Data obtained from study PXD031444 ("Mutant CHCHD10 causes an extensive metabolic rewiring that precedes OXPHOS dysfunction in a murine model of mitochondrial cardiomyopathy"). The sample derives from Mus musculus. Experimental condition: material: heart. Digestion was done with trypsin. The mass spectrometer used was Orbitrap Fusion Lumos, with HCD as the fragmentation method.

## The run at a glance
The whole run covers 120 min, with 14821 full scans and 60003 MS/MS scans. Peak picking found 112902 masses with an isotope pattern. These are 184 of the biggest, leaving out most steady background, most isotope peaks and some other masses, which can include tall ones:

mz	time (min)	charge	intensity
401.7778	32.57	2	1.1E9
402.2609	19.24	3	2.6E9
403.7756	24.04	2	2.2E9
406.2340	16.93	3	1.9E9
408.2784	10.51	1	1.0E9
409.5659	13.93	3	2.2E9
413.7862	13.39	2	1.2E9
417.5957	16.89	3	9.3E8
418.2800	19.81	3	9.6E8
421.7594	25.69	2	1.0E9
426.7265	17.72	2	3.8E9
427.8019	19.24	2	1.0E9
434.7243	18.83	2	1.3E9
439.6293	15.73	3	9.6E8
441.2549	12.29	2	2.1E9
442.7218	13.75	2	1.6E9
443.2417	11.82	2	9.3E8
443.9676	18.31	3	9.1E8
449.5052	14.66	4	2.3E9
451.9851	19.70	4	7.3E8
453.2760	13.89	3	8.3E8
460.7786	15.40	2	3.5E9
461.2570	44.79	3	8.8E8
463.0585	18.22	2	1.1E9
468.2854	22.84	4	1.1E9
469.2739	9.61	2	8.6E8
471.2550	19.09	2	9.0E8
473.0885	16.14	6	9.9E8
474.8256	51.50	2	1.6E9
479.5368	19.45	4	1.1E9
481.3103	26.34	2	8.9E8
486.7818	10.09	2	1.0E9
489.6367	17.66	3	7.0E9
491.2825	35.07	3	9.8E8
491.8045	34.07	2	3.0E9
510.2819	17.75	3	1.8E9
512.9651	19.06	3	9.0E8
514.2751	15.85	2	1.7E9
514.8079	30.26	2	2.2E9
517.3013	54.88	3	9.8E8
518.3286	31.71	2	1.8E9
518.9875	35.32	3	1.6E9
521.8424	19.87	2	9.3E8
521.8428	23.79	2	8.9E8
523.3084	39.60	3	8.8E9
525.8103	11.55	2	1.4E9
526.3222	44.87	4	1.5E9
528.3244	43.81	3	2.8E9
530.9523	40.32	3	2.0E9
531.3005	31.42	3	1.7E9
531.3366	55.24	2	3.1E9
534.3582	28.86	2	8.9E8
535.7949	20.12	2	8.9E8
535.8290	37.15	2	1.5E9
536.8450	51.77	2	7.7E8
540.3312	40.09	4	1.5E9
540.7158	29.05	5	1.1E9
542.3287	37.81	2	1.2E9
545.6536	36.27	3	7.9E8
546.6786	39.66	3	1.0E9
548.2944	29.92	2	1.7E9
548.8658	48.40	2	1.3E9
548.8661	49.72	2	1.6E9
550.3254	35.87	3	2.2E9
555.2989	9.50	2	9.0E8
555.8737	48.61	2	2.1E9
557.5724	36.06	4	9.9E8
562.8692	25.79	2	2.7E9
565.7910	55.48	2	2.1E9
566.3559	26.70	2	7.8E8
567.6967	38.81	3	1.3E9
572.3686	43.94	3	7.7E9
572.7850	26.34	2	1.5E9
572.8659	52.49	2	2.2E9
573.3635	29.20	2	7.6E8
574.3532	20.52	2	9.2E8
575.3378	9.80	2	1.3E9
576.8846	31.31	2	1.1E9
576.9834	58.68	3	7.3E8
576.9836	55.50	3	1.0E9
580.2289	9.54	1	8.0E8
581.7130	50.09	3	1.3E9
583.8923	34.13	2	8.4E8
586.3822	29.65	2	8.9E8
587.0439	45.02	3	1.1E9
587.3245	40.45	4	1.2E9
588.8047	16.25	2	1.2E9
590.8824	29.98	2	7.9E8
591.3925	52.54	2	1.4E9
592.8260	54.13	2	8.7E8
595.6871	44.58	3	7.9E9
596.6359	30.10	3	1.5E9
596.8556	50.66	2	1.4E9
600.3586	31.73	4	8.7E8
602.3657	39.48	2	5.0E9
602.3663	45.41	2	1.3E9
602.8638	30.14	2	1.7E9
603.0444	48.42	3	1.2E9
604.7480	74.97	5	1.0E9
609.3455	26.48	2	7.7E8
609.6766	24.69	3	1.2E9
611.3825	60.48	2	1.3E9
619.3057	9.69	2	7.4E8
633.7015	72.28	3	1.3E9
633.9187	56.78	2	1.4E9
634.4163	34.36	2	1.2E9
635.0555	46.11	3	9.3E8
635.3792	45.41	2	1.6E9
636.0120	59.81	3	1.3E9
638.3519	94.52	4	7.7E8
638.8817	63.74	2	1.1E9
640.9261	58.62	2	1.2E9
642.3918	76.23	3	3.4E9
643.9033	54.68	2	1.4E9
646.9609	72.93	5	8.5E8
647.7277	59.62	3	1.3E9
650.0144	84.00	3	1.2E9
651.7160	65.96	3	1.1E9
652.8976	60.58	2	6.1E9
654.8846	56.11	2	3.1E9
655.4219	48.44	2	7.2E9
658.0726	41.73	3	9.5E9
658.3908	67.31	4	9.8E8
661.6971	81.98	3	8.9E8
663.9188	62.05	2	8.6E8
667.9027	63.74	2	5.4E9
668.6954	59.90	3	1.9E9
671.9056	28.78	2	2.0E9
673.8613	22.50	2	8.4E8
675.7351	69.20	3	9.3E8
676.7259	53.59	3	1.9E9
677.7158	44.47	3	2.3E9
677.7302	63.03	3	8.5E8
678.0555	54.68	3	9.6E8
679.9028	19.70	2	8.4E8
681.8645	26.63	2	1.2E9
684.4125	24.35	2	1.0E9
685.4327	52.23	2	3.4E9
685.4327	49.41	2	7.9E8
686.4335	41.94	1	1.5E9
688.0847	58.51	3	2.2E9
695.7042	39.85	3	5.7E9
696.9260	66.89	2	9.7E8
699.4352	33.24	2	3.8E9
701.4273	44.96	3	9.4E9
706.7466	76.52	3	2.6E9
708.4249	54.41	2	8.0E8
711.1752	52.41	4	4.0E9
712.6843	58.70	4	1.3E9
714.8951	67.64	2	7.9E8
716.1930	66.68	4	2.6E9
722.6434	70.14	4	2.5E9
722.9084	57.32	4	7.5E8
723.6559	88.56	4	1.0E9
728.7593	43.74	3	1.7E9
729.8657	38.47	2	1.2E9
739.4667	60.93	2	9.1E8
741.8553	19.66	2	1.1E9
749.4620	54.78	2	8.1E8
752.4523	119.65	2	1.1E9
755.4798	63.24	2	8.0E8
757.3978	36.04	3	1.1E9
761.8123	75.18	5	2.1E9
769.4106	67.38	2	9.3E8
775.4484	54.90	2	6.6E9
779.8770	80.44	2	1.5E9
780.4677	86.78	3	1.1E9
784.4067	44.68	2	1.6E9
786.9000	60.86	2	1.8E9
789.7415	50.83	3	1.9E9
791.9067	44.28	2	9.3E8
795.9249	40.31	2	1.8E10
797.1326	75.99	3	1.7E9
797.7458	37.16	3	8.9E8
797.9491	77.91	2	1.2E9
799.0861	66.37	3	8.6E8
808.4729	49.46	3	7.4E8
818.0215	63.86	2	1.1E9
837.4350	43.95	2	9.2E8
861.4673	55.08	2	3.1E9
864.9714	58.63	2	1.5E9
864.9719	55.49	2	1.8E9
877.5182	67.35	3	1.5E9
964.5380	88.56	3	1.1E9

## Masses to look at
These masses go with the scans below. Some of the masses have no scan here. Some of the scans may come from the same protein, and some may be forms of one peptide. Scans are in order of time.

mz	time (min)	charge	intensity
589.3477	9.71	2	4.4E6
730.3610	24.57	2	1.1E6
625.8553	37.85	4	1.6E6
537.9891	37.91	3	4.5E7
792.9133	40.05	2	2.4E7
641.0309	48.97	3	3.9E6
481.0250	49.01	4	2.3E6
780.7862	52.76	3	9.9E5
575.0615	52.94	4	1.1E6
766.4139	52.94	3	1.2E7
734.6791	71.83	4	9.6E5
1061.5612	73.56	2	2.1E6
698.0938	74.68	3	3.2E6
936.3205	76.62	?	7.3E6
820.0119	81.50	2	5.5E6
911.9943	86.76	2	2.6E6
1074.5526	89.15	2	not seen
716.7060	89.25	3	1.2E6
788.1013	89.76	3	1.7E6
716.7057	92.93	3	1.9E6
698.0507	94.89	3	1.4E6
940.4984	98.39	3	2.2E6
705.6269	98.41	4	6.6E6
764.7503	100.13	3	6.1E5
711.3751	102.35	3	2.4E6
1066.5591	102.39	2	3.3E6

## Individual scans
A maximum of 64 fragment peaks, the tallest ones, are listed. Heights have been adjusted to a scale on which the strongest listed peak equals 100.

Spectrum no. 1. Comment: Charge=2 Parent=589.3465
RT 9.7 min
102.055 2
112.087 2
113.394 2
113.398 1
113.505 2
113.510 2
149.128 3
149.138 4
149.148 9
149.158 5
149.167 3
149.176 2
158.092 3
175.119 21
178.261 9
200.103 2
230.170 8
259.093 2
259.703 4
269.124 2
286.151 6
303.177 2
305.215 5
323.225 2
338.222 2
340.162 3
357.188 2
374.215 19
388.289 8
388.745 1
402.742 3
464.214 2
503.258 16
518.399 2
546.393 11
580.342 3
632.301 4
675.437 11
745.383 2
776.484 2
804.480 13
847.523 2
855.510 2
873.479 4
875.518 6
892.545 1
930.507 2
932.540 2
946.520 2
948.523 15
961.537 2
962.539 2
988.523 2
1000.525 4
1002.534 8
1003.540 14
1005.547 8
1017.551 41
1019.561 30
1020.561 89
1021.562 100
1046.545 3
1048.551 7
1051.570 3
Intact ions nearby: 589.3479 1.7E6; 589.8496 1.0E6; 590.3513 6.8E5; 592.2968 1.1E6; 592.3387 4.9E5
Assignment: K[TMTpro]LEEQAR
Posterior probability: 85%
From: Src substrate cortactin (Cttn, Q60598)
Assigned peaks: y1 175.12; y3 374.22; y4 503.26; b4 804.48; b3 675.44; b2 546.39; tag ion 305.22; y5 632.30; p-H2O²⁺ 580.34; b4²⁺ 402.74; y1-NH3 158.09; y3-NH3 357.19; b5 932.54; a2 518.40; a4 776.48; imm E 102.06; imm R-NH3 112.09; y6 745.38

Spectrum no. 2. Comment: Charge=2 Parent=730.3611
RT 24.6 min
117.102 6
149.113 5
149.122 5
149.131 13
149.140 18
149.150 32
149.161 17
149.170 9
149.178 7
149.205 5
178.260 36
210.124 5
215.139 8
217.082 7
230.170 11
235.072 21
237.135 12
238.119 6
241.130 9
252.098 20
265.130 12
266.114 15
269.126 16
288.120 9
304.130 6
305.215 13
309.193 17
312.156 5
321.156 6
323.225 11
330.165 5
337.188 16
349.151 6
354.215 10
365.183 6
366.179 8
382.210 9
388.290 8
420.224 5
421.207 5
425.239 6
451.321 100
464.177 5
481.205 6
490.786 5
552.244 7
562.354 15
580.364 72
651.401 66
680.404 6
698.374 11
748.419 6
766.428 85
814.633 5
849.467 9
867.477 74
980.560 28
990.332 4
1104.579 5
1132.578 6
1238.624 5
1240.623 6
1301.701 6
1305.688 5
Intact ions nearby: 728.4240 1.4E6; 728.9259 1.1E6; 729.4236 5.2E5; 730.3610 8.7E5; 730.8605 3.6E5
Assignment: unassigned

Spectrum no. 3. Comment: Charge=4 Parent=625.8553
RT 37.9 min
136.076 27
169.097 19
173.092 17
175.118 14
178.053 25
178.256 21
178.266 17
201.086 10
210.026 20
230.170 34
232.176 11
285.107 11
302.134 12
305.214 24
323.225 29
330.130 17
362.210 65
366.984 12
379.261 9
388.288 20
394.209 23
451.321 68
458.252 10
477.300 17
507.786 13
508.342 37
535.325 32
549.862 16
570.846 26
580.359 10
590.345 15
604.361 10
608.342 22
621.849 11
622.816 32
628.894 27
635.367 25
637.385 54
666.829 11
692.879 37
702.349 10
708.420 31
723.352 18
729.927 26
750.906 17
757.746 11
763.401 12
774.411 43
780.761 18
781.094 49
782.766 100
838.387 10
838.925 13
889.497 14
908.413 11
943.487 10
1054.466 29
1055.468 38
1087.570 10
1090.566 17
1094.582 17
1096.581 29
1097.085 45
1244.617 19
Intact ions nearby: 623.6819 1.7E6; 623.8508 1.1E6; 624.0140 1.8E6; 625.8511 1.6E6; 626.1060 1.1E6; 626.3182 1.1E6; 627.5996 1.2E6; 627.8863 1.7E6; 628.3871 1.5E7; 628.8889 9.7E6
Assignment: [TMTpro]-RFDGYVSDSATNK[TMTpro]K[TMTpro]
Posterior probability: 90%
From: Long-chain fatty acid transport protein 1 (Slc27a1, Q60714)
Assigned peaks: y1 451.32; b3²⁺ 362.21; b8²⁺ 622.82; imm Y 136.08; y6²⁺ 628.89; y8²⁺ 729.93; tag ion 305.21; b8 1244.62; y4²⁺ 549.86; y11²⁺ 889.50; int(VSD) 302.13; b4-NH3 763.40; b5 943.49

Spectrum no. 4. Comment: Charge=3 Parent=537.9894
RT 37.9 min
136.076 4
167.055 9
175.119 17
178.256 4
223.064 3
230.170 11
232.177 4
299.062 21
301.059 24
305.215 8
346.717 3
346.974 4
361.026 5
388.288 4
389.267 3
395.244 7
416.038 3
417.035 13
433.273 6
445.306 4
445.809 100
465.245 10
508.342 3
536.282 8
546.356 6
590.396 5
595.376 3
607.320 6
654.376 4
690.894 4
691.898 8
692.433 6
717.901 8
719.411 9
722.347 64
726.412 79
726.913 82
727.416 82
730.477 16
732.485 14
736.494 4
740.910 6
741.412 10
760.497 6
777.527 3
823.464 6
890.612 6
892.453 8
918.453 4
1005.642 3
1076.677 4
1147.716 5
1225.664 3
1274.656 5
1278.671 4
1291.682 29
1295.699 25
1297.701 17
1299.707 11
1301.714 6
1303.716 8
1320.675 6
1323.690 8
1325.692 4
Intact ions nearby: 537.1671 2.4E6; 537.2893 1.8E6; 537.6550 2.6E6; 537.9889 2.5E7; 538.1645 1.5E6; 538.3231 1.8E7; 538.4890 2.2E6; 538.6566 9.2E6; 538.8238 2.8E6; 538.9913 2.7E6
Assignment: [TMTpro]-C[Carbamidomethyl]AADLGLK[TMTpro]R
Posterior probability: 99%
From: Adenosine 5'-monophosphoramidase HINT1 (Hint1, P70349)
Assigned peaks: y5²⁺ 445.81; b4 722.35; y1 175.12; b1 465.25; b2 536.28; tag ion 305.22; b6 892.45; b3 607.32; y5 890.61; y4-NH3 760.50; y2-NH3 590.40; y8 1147.72; y7 1076.68; y4 777.53; y6 1005.64; y4²⁺ 389.27

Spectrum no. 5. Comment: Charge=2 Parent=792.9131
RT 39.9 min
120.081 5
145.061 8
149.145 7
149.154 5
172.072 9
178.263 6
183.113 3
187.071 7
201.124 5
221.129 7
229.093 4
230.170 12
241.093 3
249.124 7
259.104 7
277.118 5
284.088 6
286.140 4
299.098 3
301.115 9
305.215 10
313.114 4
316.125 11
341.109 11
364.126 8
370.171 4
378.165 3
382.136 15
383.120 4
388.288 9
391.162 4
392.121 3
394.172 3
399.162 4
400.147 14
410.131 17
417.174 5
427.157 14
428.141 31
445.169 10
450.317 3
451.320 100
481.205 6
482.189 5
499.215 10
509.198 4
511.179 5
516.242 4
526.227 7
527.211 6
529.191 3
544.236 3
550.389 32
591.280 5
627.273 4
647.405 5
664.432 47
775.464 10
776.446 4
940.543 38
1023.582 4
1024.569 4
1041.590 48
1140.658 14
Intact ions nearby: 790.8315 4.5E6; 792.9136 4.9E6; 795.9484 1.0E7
Assignment: SGNGEVTFENVK[TMTpro]
Posterior probability: 99%
From: Electrogenic aspartate/glutamate antiporter SLC25A12, mitochondrial (Slc25a12, Q8BH59)
Assigned peaks: y1 451.32; y6 1041.59; y3 664.43; y5 940.54; y2 550.39; b5-NH3 428.14; b5-H2O 427.16; y7 1140.66; b4 316.13; tag ion 305.22; b5 445.17; y4-H2O 775.46; int(GN) 172.07; int(NGE) 301.12; b2 145.06; int(TF-CO) 221.13; b6-H2O 526.23; int(TF) 249.12; b3 259.10; int(GE) 187.07; b6-NH3 527.21; y3-NH3 647.41; imm F 120.08; int(FE) 277.12; a5 417.17; int(VT) 201.12; a6 516.24; y4-NH3 776.45; int(GNG) 229.09; int(GEV) 286.14; b7-H2O 627.27; int(FEN) 391.16; y6-H2O 1023.58; y6-NH3 1024.57; b3-H2O 241.09; int(VT-H2O) 183.11; b4-NH3 299.10; int(TFE) 378.17; b6 544.24

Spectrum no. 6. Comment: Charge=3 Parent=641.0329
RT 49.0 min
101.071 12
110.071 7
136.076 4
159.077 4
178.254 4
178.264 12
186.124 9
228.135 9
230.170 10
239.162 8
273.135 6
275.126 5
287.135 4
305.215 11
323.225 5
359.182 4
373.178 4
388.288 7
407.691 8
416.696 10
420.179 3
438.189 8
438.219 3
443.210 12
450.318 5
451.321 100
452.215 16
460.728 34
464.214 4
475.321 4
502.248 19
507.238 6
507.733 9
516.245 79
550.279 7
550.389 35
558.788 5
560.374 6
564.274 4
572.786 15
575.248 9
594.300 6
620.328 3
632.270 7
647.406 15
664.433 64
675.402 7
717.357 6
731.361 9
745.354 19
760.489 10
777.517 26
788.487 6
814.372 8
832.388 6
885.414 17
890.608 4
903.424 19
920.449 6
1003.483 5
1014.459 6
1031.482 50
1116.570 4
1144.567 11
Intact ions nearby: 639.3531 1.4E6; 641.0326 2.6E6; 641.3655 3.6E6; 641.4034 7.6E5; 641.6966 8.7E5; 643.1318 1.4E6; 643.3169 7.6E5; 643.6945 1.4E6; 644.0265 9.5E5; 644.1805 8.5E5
Assignment: NWHHGLSAQILNVK[TMTpro]
Posterior probability: 99%
From: Isoform 5 of LIM domain-binding protein 3 (Ldb3, Q9JKS4-5)
Assigned peaks: y1 451.32; b9²⁺ 516.25; y3 664.43; b9 1031.48; y2 550.39; y4 777.52; b6 745.35; b8 903.42; b8-H2O 885.41; b8²⁺ 452.22; y3-NH3 647.41; b10²⁺ 572.79; imm Q 101.07; b8-H2O²⁺ 443.21; tag ion 305.22; b10 1144.57; b7²⁺ 416.70; y4-NH3 760.49; b4 575.25; b9-NH3²⁺ 507.73; int(LN) 228.14; b7-H2O 814.37; b7-H2O²⁺ 407.69; b3 438.19; imm H 110.07; b5 632.27; b9-H2O²⁺ 507.24; a2 273.14; b9-NH3 1014.46; b7 832.39; a6 717.36; a9 1003.48; int(HH) 275.13; int(SA) 159.08; b6²⁺ 373.18; int(SAQ) 287.14; y5 890.61; a10 1116.57; b10-NH3²⁺ 564.27; b11-H2O²⁺ 620.33; b3-H2O 420.18

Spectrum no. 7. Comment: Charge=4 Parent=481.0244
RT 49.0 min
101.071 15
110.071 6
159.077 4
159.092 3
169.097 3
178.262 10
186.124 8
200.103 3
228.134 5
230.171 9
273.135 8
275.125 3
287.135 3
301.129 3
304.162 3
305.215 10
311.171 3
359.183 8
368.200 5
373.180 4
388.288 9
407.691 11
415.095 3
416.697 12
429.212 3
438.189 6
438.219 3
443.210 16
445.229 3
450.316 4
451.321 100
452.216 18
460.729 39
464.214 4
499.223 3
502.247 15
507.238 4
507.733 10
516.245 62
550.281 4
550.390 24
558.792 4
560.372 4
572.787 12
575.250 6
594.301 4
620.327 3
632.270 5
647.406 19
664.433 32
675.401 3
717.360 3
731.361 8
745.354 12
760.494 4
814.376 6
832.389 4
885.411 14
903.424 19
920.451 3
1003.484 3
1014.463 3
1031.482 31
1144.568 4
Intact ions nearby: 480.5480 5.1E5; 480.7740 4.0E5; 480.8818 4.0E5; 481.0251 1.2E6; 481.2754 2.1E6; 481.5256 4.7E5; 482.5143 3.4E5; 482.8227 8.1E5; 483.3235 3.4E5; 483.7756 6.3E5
The same neutral mass as scan 6, at another charge and at about the same time. Recurring here: scan 6's b8²⁺, b9, b9²⁺, b10, b10²⁺, y1, y2 and y3.
Assignment: NWHHGLSAQILNVK[TMTpro]
Posterior probability: 99%
From: Isoform 5 of LIM domain-binding protein 3 (Ldb3, Q9JKS4-5)
Assigned peaks: y1 451.32; b9²⁺ 516.25; y3 664.43; b9 1031.48; y2 550.39; b8 903.42; y3-NH3 647.41; b8²⁺ 452.22; b8-H2O²⁺ 443.21; imm Q 101.07; b8-H2O 885.41; b6 745.35; b7²⁺ 416.70; b10²⁺ 572.79; b7-H2O²⁺ 407.69; b9-NH3²⁺ 507.73; tag ion 305.22; a2 273.14; imm H 110.07; b7-H2O 814.38; b4 575.25; b3 438.19; b5 632.27; int(LN) 228.13; int(SA) 159.08; b9-H2O²⁺ 507.24; b6²⁺ 373.18; y4-NH3 760.49; b10 1144.57; b7 832.39; int(SAQ) 287.14; b9-NH3 1014.46; imm W 159.09; a9 1003.48; a6 717.36; int(HH) 275.13; int(AQ) 200.10; int(HHGL) 445.23; b2 301.13; b11-H2O²⁺ 620.33

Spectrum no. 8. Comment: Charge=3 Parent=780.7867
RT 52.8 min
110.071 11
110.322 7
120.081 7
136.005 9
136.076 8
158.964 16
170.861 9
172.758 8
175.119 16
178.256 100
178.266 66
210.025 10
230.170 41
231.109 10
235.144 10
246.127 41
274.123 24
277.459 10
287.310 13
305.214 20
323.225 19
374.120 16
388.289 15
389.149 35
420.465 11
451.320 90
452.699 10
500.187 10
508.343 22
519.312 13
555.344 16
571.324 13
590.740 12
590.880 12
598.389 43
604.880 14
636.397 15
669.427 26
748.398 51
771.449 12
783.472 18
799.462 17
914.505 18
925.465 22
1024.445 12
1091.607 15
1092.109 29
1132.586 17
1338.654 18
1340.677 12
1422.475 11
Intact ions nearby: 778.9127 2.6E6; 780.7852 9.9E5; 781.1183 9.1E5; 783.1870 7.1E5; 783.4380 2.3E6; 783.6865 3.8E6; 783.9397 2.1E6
Assignment: [TMTpro]-VDK[TMTpro]SAVGFEYQGK[TMTpro]
Posterior probability: 99%
From: Src substrate cortactin (Cttn, Q60598)
Assigned peaks: y1 451.32; y2 508.34; tag ion 305.21; y7 1132.59; y4 799.46; b5²⁺ 555.34; y3 636.40; b6²⁺ 604.88; b2 519.31; b9²⁺ 771.45; imm Y 136.08; imm F 120.08

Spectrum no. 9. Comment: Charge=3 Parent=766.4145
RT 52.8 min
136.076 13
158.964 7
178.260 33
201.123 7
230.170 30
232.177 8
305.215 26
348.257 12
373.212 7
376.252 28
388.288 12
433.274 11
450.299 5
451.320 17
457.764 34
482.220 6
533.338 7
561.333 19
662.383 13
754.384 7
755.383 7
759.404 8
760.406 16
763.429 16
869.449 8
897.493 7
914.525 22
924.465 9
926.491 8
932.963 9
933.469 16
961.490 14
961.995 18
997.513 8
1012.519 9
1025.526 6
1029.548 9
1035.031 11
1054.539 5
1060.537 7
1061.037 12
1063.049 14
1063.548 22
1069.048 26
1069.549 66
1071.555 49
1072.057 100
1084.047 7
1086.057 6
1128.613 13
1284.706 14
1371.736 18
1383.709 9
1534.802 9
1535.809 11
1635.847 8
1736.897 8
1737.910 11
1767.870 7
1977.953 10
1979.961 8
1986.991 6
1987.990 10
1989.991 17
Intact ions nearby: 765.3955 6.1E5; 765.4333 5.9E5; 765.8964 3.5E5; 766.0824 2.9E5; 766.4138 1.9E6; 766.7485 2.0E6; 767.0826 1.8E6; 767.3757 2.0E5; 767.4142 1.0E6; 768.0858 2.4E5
Assignment: [TMTpro]-AGQTTYSGVVDC[Carbamidomethyl]FRK[TMTpro]
Posterior probability: 99%
From: Electrogenic aspartate/glutamate antiporter SLC25A12, mitochondrial (Slc25a12, Q8BH59)
Assigned peaks: y4²⁺ 457.76; b1 376.25; tag ion 305.22; y4 914.53; b3 561.33; y14²⁺ isotope 962.00; y9 1371.74; y1 451.32; b5 763.43; p-H2O³⁺ 760.41; y14²⁺ 961.49; y8 1284.71; b4 662.38; imm Y 136.08; y6 1128.61; a1 348.26; y10 isotope 1535.81; y12 isotope 1737.91; b2 433.27; b11 1383.71; y5 1029.55; y5-NH3 1012.52; y13-NH3²⁺ 924.47; y10 1534.80; y11 1635.85; b6 926.49; y12 1736.90; y4-NH3 897.49; a3 533.34

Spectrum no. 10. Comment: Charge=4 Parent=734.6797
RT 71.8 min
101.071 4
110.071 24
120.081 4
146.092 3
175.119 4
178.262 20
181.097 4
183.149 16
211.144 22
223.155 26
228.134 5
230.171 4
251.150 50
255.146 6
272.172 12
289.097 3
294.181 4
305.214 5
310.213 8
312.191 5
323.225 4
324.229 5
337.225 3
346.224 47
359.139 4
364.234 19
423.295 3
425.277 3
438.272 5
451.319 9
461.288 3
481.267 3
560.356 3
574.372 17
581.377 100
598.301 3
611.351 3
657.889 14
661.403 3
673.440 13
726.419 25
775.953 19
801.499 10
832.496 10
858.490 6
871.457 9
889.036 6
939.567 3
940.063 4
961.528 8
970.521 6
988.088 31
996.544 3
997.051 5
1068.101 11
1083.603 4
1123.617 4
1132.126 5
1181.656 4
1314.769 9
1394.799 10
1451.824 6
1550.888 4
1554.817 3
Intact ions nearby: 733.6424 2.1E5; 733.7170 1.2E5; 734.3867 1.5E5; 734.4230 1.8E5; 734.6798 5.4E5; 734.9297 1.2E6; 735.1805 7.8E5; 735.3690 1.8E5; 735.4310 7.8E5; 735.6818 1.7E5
Assignment: HLLPLVQC[Carbamidomethyl]PTLIVHGEK[TMTpro]DPLVPR
Posterior probability: 99%
From: Serine hydrolase BPHL (Bphl, Q8R164)
Assigned peaks: y5 581.38; b2 251.15; b3-H2O 346.22; y15²⁺ 988.09; a2 223.16; y10²⁺ 726.42; imm H 110.07; int(LP) 211.14; b3 364.23; y11²⁺ 775.95; b5 574.37; int(LP-CO) 183.15; y9²⁺ 657.89; b6 673.44; y2 272.17; y16²⁺ 1068.10; y12²⁺ 832.50; b7 801.50; y9 1314.77; int(PLV) 310.21; b8 961.53; y10 1451.82; y13²⁺ 889.04; y2-NH3 255.15; int(PTL) 312.19; int(PLVQ) 438.27; int(LLP) 324.23; y17²⁺ 1132.13; tag ion 305.21; int(VQ) 228.13; y14²⁺ isotope 940.06; y17-NH3²⁺ 1123.62; int(C[Carbamidomethyl]PT) 359.14; y11 1550.89; imm Q 101.07; y18²⁺ 1181.66; int(PTL-H2O) 294.18; y1 175.12; int(QC[Carbamidomethyl]) 289.10; int(LPLV) 423.30; b4 461.29; int(PLVQC[Carbamidomethyl]) 598.30; b6²⁺ 337.23; int(PTLI) 425.28; int(PTLIVH) 661.40; y14²⁺ 939.57; b8²⁺ 481.27

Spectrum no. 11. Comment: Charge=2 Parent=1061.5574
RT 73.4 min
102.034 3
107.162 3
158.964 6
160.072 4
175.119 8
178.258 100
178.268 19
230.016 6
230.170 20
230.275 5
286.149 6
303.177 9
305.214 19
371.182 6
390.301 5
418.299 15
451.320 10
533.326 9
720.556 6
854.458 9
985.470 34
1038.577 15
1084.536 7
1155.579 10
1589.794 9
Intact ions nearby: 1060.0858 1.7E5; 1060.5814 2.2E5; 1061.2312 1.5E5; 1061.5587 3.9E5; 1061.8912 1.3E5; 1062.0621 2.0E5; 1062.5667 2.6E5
Assignment: [TMTpro]-IDFSSIAVPGTSNPQ[Deamidated]QR
Posterior probability: 70%
Other possibilities: [TMTpro]-IDFSSIAVPGTSN[Deamidated]PQQR (confidence 15%)
The doubt is over which residue is modified.
From: Protein DDI1 homolog 2 (Ddi2, A2ADY9)
Assigned peaks under the best match: y9 985.47; tag ion 305.21; b7 1038.58; b1 418.30; y11 1155.58; b2 533.33; y2 303.18; y15 1589.79; b5 854.46; y1 175.12; y10 1084.54; y2-NH3 286.15; a1 390.30

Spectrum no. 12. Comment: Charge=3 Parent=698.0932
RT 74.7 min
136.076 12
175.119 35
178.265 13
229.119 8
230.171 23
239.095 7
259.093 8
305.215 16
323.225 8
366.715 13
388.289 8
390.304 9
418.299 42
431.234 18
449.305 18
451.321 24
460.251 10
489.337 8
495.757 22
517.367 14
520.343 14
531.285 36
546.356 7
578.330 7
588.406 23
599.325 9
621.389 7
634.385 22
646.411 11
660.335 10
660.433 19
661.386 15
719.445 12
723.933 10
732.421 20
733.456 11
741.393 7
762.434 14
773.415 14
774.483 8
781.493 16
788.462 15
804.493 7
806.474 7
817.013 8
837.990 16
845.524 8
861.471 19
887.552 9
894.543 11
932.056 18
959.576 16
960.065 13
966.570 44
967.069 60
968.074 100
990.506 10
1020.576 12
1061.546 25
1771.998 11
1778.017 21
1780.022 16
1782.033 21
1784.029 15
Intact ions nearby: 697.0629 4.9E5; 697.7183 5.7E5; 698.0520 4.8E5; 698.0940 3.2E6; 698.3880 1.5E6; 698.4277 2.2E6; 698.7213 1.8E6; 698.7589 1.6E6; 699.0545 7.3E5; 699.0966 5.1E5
Assignment: [TMTpro]-LVEQLK[TMTpro]LEAGVER
Posterior probability: 99%
From: Guanine nucleotide-binding protein G(I)/G(S)/G(O) subunit gamma-10 (Gng10, Q9CXP8)
Assigned peaks: b1 418.30; y5 531.29; y1 175.12; b6²⁺ 660.43; b8²⁺ 781.49; b12²⁺ 959.58; tag ion 305.22; y12²⁺ 837.99; y11²⁺ 788.46; b2 517.37; y7 773.42; b3 646.41; y6 660.34; y4 460.25; y10²⁺ 723.93; a1 390.30; b5 887.55; b9²⁺ 817.01; b10²⁺ 845.52

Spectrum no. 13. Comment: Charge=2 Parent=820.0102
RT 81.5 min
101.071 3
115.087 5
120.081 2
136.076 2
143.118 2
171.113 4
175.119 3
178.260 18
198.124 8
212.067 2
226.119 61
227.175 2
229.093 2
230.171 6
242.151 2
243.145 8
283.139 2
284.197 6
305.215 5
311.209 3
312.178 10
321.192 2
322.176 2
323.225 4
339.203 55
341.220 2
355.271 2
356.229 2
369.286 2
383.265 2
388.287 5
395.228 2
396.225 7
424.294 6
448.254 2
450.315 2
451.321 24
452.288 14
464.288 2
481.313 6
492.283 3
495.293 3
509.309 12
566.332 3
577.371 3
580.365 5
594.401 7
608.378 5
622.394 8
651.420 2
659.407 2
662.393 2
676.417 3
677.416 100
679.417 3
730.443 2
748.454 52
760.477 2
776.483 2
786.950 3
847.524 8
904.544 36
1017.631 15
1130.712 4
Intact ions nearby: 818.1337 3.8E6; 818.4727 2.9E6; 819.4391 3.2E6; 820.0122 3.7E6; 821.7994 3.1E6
Assignment: GLIPQLIGVAPEK[TMTpro]
Posterior probability: 80%
Other possibilities: GLLPQLLGVAPEK[TMTpro] (confidence 20%)
The sequence fits with Ile and with Leu.
From: Electrogenic aspartate/glutamate antiporter SLC25A12, mitochondrial (Slc25a12, Q8BH59) (or a close relative)
Assigned peaks under the best match: y3 677.42; int(PQ) 226.12; int(IPQ) 339.20; y4 748.45; y6 904.54; y1 451.32; y7 1017.63; int(LIPQ) 452.29; b5 509.31; int(PQ-CO) 198.12; y5 847.52; b6 622.39; a6 594.40; b3 284.20; a5 481.31; y2 580.37; tag ion 305.22; int(PQLIGV) 608.38; y8 1130.71; b2 171.11; b5-NH3 492.28; imm Q 101.07; int(LI) 227.18; a2 143.12; y3-H2O 659.41; int(IGVA) 341.22; y4-H2O 730.44; int(QL) 242.15; int(LIGV) 383.27

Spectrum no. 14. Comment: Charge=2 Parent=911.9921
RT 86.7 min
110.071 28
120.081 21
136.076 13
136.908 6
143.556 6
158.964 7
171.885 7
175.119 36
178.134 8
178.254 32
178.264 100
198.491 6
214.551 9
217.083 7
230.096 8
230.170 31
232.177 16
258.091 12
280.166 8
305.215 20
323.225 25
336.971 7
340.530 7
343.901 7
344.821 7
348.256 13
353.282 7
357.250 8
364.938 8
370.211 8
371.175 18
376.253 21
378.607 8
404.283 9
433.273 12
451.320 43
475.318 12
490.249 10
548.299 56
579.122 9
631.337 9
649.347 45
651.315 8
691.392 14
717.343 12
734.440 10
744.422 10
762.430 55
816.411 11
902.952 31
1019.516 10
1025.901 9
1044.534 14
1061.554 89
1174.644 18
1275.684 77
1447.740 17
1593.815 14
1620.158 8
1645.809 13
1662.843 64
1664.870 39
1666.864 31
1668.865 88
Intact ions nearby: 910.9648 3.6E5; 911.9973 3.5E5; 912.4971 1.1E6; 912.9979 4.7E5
Assignment: [TMTpro]-AGDTIPC[Carbamidomethyl]IFQAVAR
Posterior probability: 99%
From: Long-chain fatty acid transport protein 1 (Slc27a1, Q60714)
Assigned peaks: y9 1061.55; y11 1275.68; b3 548.30; b5 762.43; b4 649.35; y1 175.12; imm F 120.08; b1 376.25; tag ion 305.22; y10 1174.64; int(IPC[Carbamidomethyl]) 371.18; y13 1447.74; y6 691.39; y9-NH3 1044.53; a1 348.26; int(PC[Carbamidomethyl]IFQA) 717.34; b2 433.27; b7 1019.52; b5-H2O 744.42; a5 734.44; b4-H2O 631.34; int(QAVA) 370.21

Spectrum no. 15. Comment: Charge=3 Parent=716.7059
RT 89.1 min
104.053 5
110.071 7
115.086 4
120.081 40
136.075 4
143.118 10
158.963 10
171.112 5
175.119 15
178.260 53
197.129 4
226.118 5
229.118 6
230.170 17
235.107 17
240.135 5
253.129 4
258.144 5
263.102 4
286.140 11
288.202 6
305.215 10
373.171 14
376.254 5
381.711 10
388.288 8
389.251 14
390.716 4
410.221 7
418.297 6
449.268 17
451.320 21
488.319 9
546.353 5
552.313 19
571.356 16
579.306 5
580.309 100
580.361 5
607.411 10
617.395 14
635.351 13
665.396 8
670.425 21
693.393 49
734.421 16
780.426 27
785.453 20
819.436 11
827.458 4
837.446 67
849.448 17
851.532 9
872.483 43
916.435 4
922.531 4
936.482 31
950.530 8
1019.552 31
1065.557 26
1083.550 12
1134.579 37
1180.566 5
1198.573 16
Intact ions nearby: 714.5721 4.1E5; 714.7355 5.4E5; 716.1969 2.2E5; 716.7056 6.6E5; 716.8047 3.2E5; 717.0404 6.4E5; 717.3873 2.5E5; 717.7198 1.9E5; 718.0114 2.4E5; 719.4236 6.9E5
Assignment: [TMTpro]-SGMISGLDFSDVM[Oxidation]VTIR
Posterior probability: 99%
From: Electrogenic aspartate/glutamate antiporter SLC25A12, mitochondrial (Slc25a12, Q8BH59)
Assigned peaks: b3 580.31; b6 837.45; b4 693.39; y8-CH4SO 872.48; imm F 120.08; y10-CH4SO 1134.58; y9-CH4SO 1019.55; y8 936.48; b5 780.43; b8 1065.56; y6-CH4SO 670.43; y7-CH4SO 785.45; a3 552.31; y7 849.45; b2 449.27; int(FS) 235.11; y5-CH4SO 571.36; y10 1198.57; y6 734.42; y1 175.12; y3 389.25; int(SGLD) 373.17; y5 635.35; y9 1083.55; int(GLD) 286.14; b6-H2O 819.44; int(GL-CO) 143.12; tag ion 305.22; y4 488.32; a4 665.40; b7 950.53; y2 288.20; int(LD) 229.12; int(ISG) 258.14; int(GL) 171.11; int(ISG-H2O) 240.14; y10-H2O 1180.57; imm M 104.05; int(DF) 263.10; a7 922.53

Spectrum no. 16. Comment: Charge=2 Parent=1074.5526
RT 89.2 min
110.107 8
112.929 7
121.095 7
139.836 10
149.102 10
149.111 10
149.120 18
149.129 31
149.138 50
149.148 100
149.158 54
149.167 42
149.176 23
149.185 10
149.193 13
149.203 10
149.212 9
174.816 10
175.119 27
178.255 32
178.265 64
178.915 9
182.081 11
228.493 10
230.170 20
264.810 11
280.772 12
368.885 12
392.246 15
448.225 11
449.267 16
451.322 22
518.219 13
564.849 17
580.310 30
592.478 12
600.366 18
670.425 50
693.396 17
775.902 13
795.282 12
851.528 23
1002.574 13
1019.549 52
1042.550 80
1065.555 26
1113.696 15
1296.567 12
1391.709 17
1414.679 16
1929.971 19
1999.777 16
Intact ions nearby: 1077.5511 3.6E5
Same neutral mass as scan 15, in a different charge state and at about the same time. Recurring here: that scan's b2, b3, b4, b8 and y1.
Assignment: [TMTpro]-SGMISGLDFSDVM[Oxidation]VTIR
Posterior probability: 90%
From: Electrogenic aspartate/glutamate antiporter SLC25A12, mitochondrial (Slc25a12, Q8BH59)
Assigned peaks: p-CH4SO²⁺ 1042.55; y9-CH4SO 1019.55; y6-CH4SO 670.43; b3 580.31; y1 175.12; b8 1065.56; b4 693.40; y13-CH4SO 1391.71; b11 1414.68; b2 449.27; b1 392.25; y14-H2O²⁺ 775.90

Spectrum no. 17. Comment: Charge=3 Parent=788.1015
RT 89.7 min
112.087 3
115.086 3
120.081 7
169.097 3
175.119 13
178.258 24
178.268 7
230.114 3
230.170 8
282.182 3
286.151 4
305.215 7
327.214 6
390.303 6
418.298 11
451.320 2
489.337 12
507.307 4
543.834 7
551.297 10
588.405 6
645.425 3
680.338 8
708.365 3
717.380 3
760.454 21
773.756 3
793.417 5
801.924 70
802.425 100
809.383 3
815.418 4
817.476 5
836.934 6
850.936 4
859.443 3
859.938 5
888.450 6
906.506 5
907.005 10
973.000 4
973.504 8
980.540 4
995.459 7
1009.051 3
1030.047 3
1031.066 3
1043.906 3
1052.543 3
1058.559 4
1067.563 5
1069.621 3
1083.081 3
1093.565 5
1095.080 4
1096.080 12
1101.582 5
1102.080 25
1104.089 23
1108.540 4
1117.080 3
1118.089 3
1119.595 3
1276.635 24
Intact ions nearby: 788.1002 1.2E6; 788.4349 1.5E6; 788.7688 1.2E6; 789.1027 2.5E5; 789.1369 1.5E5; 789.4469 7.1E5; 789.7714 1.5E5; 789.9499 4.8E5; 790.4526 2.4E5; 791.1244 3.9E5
Assignment: [TMTpro]-LAVGN[Deamidated]GLRPAIWEEFTQR
Posterior probability: 99%
From: Long-chain fatty acid transport protein 1 (Slc27a1, Q60714)
Assigned peaks: y13²⁺ isotope 802.43; y13²⁺ 801.92; y10 1276.64; b5 760.45; y1 175.12; b2 489.34; b1 418.30; y4 551.30; b14²⁺ isotope 907.01; y5 680.34; y17²⁺ isotope 973.50; b8²⁺ 543.83; imm F 120.08; y7 995.46; tag ion 305.22; int(GLR) 327.21; b3 588.41; a1 390.30; b14²⁺ 906.51; y13-NH3²⁺ 793.42; b6 817.48; y14²⁺ isotope 859.94; y2-NH3 286.15; y8 1108.54; y17²⁺ 973.00; imm R-NH3 112.09; int(TQ) 230.11; y6 809.38; y14²⁺ 859.44; b4 645.43; int(PAI) 282.18; int(PA) 169.10; y11-NH3²⁺ 708.37

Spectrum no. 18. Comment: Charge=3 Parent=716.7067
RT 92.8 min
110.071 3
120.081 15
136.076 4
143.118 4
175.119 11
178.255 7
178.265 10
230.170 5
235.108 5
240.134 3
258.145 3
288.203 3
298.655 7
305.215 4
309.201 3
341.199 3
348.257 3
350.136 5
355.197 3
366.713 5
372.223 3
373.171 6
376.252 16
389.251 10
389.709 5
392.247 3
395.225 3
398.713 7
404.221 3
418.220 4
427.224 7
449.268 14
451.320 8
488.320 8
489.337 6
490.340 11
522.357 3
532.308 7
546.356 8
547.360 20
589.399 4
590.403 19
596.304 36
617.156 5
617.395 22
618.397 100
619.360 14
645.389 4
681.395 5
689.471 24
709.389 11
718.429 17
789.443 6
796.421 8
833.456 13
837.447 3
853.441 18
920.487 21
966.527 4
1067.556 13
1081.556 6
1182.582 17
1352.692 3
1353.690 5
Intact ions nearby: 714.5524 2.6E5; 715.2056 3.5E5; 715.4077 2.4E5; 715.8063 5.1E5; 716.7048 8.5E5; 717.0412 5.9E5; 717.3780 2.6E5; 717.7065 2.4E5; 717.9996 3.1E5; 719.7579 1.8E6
Same precursor as scan 15, but 4 min later. A modification may sit on another residue here, which would move the fragments between the two sites. The peaks in common include that scan's b2, y1, y2, y3 and y4.
Assignment: [TMTpro]-SGM[Oxidation]ISGLDFSDVMVTIR
Posterior probability: 99%
From: Electrogenic aspartate/glutamate antiporter SLC25A12, mitochondrial (Slc25a12, Q8BH59)
Assigned peaks: b3 596.30; y8 920.49; b6 853.44; y6 718.43; y10 1182.58; imm F 120.08; y5 619.36; b2 449.27; y9 1067.56; y7 833.46; y1 175.12; b4 709.39; y3 389.25; y4 488.32; b5 796.42; b3-CH4SO 532.31; int(SGLD) 373.17; b8 1081.56; b6-CH4SO 789.44; y12 isotope 1353.69; a4 681.40; int(DFS) 350.14; tag ion 305.22; b7 966.53; b4-CH4SO 645.39; y12 1352.69; int(ISG-H2O) 240.13; y2 288.20; int(ISG) 258.15; b1 392.25; y3-NH3 372.22

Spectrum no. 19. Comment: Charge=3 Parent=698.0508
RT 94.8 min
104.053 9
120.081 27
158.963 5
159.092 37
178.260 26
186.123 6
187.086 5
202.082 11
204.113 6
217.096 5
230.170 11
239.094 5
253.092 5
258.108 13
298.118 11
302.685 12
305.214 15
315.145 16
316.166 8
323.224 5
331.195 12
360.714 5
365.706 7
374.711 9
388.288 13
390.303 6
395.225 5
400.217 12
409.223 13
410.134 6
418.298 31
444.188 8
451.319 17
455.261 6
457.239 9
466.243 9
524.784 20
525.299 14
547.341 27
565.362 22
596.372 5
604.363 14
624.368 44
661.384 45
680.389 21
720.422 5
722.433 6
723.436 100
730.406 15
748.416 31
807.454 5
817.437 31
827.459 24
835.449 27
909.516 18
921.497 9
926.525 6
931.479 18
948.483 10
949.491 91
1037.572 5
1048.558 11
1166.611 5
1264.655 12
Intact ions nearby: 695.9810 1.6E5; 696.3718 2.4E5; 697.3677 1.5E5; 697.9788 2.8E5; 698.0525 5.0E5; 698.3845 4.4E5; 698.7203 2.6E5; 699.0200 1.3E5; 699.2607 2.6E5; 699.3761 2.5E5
Assignment: [TMTpro]-GYVVWQEVFDNK[TMTpro]
Posterior probability: 99%
From: Beta-hexosaminidase subunit alpha (Hexa, P29416)
Assigned peaks: b4 723.44; b3 624.37; imm W 159.09; imm F 120.08; y4 827.46; y2 565.36; y3 680.39; b5 909.52; y1 451.32; tag ion 305.21; b2 525.30; int(WQE) 444.19; y5 926.53; a3 596.37; b7 1166.61; b6 1037.57

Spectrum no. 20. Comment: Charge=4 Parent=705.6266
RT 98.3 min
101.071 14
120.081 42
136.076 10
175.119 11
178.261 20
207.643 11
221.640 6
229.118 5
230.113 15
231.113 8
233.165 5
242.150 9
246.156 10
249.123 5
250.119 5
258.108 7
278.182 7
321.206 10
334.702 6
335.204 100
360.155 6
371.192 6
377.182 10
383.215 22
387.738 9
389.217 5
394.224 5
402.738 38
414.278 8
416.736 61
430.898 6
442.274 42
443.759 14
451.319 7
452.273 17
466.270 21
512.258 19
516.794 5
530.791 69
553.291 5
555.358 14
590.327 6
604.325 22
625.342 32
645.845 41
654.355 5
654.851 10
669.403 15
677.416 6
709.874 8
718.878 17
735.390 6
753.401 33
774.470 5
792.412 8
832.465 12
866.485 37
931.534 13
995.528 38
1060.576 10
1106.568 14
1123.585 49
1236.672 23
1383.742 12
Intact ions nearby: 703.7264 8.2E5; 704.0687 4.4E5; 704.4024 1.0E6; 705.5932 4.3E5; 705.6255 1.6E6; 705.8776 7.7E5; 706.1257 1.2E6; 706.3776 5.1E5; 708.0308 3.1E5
Assignment: [TMTpro]-HLNYVEFTQFLQELQLEHAR
Posterior probability: 99%
From: Electrogenic aspartate/glutamate antiporter SLC25A12, mitochondrial (Slc25a12, Q8BH59)
Assigned peaks: b3²⁺ 335.20; b6²⁺ 530.79; b4²⁺ 416.74; y9 1123.59; imm F 120.08; b1 442.27; b8-H2O²⁺ 645.85; y8 995.53; y7 866.49; y6 753.40; y5 625.34; y10 1236.67; b7²⁺ 604.33; y3 383.22; b5²⁺ 466.27; y4 512.26; b9²⁺ 718.88; int(TQ) 230.11; b3 669.40; y9-NH3 1106.57; b2 555.36; imm Q 101.07; b5 931.53; b4 832.47; y11 1383.74; y1 175.12; b6 1060.58; b8²⁺ 654.85; y2 246.16; int(NYV) 377.18; imm Y 136.08; int(LQ) 242.15; b9-H2O²⁺ 709.87; b10²⁺ 792.41; int(FT-H2O) 231.11; a1 414.28; b2²⁺ 278.18; int(QE) 258.11; int(LQE) 371.19; b1²⁺ 221.64; y6-H2O 735.39; int(QFL) 389.22; y9-H2O²⁺ 553.29; int(FT) 249.12; int(VE) 229.12

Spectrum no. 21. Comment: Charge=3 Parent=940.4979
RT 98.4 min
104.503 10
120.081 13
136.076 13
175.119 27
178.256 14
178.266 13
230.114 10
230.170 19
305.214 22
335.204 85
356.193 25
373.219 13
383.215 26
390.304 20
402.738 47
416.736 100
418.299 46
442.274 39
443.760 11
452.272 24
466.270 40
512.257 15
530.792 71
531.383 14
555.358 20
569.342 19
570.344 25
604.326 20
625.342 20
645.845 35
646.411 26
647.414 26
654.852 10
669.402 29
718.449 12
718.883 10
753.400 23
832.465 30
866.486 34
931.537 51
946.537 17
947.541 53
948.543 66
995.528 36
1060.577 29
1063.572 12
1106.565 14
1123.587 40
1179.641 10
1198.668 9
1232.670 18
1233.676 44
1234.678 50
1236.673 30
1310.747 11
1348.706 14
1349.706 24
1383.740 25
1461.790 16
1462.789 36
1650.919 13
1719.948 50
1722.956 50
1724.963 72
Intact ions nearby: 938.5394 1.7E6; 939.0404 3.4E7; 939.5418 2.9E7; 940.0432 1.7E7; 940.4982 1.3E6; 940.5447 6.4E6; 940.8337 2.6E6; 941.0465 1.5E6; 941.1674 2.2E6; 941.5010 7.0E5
The same neutral mass as scan 20, at another charge and at about the same time. The peaks in common include that scan's y4, y5, y6, y7, y8, y9, y10 and y11.
Assignment: [TMTpro]-HLNYVEFTQFLQELQLEHAR
Posterior probability: 99%
From: Electrogenic aspartate/glutamate antiporter SLC25A12, mitochondrial (Slc25a12, Q8BH59)
Assigned peaks: b4²⁺ 416.74; b3²⁺ 335.20; b6²⁺ 530.79; b5 931.54; y9 1123.59; b5²⁺ 466.27; b1 442.27; y8 995.53; b8-H2O²⁺ 645.85; y7 866.49; y10 1236.67; b4 832.47; b3 669.40; b6 1060.58; y1 175.12; y3 383.22; y11 1383.74; y6 753.40; tag ion 305.21; y5 625.34; b2 555.36; b7²⁺ 604.33; y4 512.26; y9-NH3 1106.57; imm F 120.08; imm Y 136.08; int(TQ) 230.11; b9²⁺ 718.88; b8²⁺ 654.85
Likely also present: [TMTpro]-LLDAVDTYIPVPTR/2 at m/z 939.04, with y3 373.22; b2 531.38; y5 569.34; b3 646.41; y8 946.54

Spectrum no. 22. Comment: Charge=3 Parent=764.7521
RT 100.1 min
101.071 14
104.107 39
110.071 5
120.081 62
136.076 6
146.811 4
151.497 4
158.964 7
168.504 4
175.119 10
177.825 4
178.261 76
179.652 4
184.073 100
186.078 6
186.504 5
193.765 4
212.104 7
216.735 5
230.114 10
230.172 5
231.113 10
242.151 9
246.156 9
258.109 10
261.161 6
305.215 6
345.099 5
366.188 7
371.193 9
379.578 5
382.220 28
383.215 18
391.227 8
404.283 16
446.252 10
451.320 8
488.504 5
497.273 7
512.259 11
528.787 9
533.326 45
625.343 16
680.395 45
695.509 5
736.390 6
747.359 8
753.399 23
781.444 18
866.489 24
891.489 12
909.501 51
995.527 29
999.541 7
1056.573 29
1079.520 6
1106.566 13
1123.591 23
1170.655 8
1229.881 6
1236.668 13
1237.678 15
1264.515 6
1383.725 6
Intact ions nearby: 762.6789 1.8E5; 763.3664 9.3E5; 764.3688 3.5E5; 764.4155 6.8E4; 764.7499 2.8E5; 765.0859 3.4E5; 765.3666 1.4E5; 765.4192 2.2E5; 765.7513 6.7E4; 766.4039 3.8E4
Against scan 21, this peptide measures about 527.24 Da lighter. Shared peaks include scan 21's y3, y4, y5, y6, y7, y8, y9 and y10.
Assignment: [TMTpro]-VEFTQFLQELQLEHAR
Posterior probability: 99%
From: Electrogenic aspartate/glutamate antiporter SLC25A12, mitochondrial (Slc25a12, Q8BH59)
Assigned peaks: imm F 120.08; b5 909.50; b2 533.33; b3 680.40; b6 1056.57; y8 995.53; y7 866.49; y6 753.40; y9 1123.59; b4 781.44; y3 383.22; b1 404.28; y5 625.34; y10 isotope 1237.68; imm Q 101.07; y10 1236.67; y9-NH3 1106.57; b5-H2O 891.49; y4 512.26; int(QE) 258.11; int(TQ) 230.11; y1 175.12; int(LQ) 242.15; y2 246.16; int(LQE) 371.19; y3-NH3 366.19; int(TQ-H2O) 212.10; tag ion 305.22; int(FL) 261.16; imm H 110.07

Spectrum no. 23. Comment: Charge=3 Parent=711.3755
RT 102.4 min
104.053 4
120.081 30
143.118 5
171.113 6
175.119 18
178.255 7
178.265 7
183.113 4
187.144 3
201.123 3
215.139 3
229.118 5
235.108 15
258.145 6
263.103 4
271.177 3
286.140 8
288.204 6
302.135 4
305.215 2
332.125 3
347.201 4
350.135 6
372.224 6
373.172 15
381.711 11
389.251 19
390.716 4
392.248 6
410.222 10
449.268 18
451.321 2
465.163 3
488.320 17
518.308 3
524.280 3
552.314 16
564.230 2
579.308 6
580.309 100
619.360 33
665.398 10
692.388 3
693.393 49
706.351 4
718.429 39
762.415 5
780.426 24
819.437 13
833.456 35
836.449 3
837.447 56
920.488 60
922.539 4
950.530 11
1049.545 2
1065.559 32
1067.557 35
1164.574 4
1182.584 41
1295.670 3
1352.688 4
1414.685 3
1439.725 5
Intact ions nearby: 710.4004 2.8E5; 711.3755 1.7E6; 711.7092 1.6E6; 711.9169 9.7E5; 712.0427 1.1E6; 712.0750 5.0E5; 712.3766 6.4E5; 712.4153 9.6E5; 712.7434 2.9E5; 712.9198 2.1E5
Against scan 16, this peptide measures about 15.99 Da lighter. Shared peaks include scan 16's b1, b2, b3, b4, b8, b11 and y1.
Assignment: [TMTpro]-SGMISGLDFSDVMVTIR
Posterior probability: 99%
From: Electrogenic aspartate/glutamate antiporter SLC25A12, mitochondrial (Slc25a12, Q8BH59)
Assigned peaks: b3 580.31; y8 920.49; b6 837.45; b4 693.39; y10 1182.58; y6 718.43; y7 833.46; y9 1067.56; y5 619.36; b8 1065.56; imm F 120.08; b5 780.43; y3 389.25; y1 175.12; b2 449.27; y4 488.32; a3 552.31; int(FS) 235.11; int(SGLD) 373.17; b6-H2O 819.44; b7 950.53; a4 665.40; int(GLD) 286.14; y2 288.20; int(DFS) 350.14; int(ISG) 258.15; int(GL) 171.11; b1 392.25; y3-NH3 372.22; y13 1439.73; int(GL-CO) 143.12; b5-H2O 762.42; int(LD) 229.12; y12 1352.69; y10-H2O 1164.57; int(DF) 263.10; imm M 104.05; int(SDV) 302.14; int(IS-H2O) 183.11; a7 922.54; int(DFS-H2O) 332.13; int(DFSD) 465.16; y2-NH3 271.18; int(TI) 215.14; y11 1295.67; int(TI-CO) 187.14; b11 1414.69; int(IS) 201.12; tag ion 305.22; y9-H2O 1049.55

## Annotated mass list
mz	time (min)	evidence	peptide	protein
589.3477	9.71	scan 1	K[TMTpro]LEEQAR	Cttn
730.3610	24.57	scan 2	no label	-
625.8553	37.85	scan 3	[TMTpro]-RFDGYVSDSATNK[TMTpro]K[TMTpro]	Slc27a1
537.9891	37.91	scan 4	[TMTpro]-C[Carbamidomethyl]AADLGLK[TMTpro]R	Hint1
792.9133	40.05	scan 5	SGNGEVTFENVK[TMTpro]	Slc25a12
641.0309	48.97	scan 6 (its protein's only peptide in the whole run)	NWHHGLSAQILNVK[TMTpro]	Ldb3 (rests on one peptide)
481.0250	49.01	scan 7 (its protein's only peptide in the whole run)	NWHHGLSAQILNVK[TMTpro]	Ldb3 (rests on one peptide)
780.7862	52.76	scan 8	[TMTpro]-VDK[TMTpro]SAVGFEYQGK[TMTpro]	Cttn
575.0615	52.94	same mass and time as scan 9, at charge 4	[TMTpro]-AGQTTYSGVVDC[Carbamidomethyl]FRK[TMTpro]	Slc25a12
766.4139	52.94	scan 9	[TMTpro]-AGQTTYSGVVDC[Carbamidomethyl]FRK[TMTpro]	Slc25a12
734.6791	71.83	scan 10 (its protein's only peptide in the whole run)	HLLPLVQC[Carbamidomethyl]PTLIVHGEK[TMTpro]DPLVPR	Bphl (rests on one peptide)
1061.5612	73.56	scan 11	[TMTpro]-IDFSSIAVPGTSNPQ[Deamidated]QR (site uncertain)	Ddi2
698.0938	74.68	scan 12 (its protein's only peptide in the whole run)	[TMTpro]-LVEQLK[TMTpro]LEAGVER	Gng10 (rests on one peptide)
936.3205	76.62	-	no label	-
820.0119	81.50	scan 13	GLIPQLIGVAPEK[TMTpro] (I or L uncertain)	Slc25a12 (or a close relative)
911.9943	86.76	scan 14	[TMTpro]-AGDTIPC[Carbamidomethyl]IFQAVAR	Slc27a1
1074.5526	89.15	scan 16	[TMTpro]-SGMISGLDFSDVM[Oxidation]VTIR	Slc25a12
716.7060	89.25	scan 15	[TMTpro]-SGMISGLDFSDVM[Oxidation]VTIR	Slc25a12
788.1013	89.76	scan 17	[TMTpro]-LAVGN[Deamidated]GLRPAIWEEFTQR	Slc27a1
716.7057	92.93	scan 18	[TMTpro]-SGM[Oxidation]ISGLDFSDVMVTIR	Slc25a12
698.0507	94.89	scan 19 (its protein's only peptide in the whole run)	[TMTpro]-GYVVWQEVFDNK[TMTpro]	Hexa (rests on one peptide)
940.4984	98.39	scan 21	[TMTpro]-HLNYVEFTQFLQELQLEHAR	Slc25a12
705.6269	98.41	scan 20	[TMTpro]-HLNYVEFTQFLQELQLEHAR	Slc25a12
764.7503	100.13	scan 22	[TMTpro]-VEFTQFLQELQLEHAR	Slc25a12
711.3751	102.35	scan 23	[TMTpro]-SGMISGLDFSDVMVTIR	Slc25a12
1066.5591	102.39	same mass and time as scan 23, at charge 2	[TMTpro]-SGMISGLDFSDVMVTIR	Slc25a12

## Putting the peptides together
- Scans 1 and 8: 2 peptides of Src substrate cortactin (Cttn, Q60598). These scans cover residues 206-218 and 390-396 of its 546 residues.
- Scans 3, 14 and 17: 3 peptides of Long-chain fatty acid transport protein 1 (Slc27a1, Q60714). These scans cover residues 74-87, 360-377 and 462-475 of its 646 residues.
- Scans 5, 9, 13, 15, 16, 18, 20, 21, 22 and 23: 6 peptides of Electrogenic aspartate/glutamate antiporter SLC25A12, mitochondrial (Slc25a12, Q8BH59). These scans cover residues 101-112, 144-163, 174-190, 391-403 and 552-566 of its 677 residues. 1 of the peptides could also come from a close relative.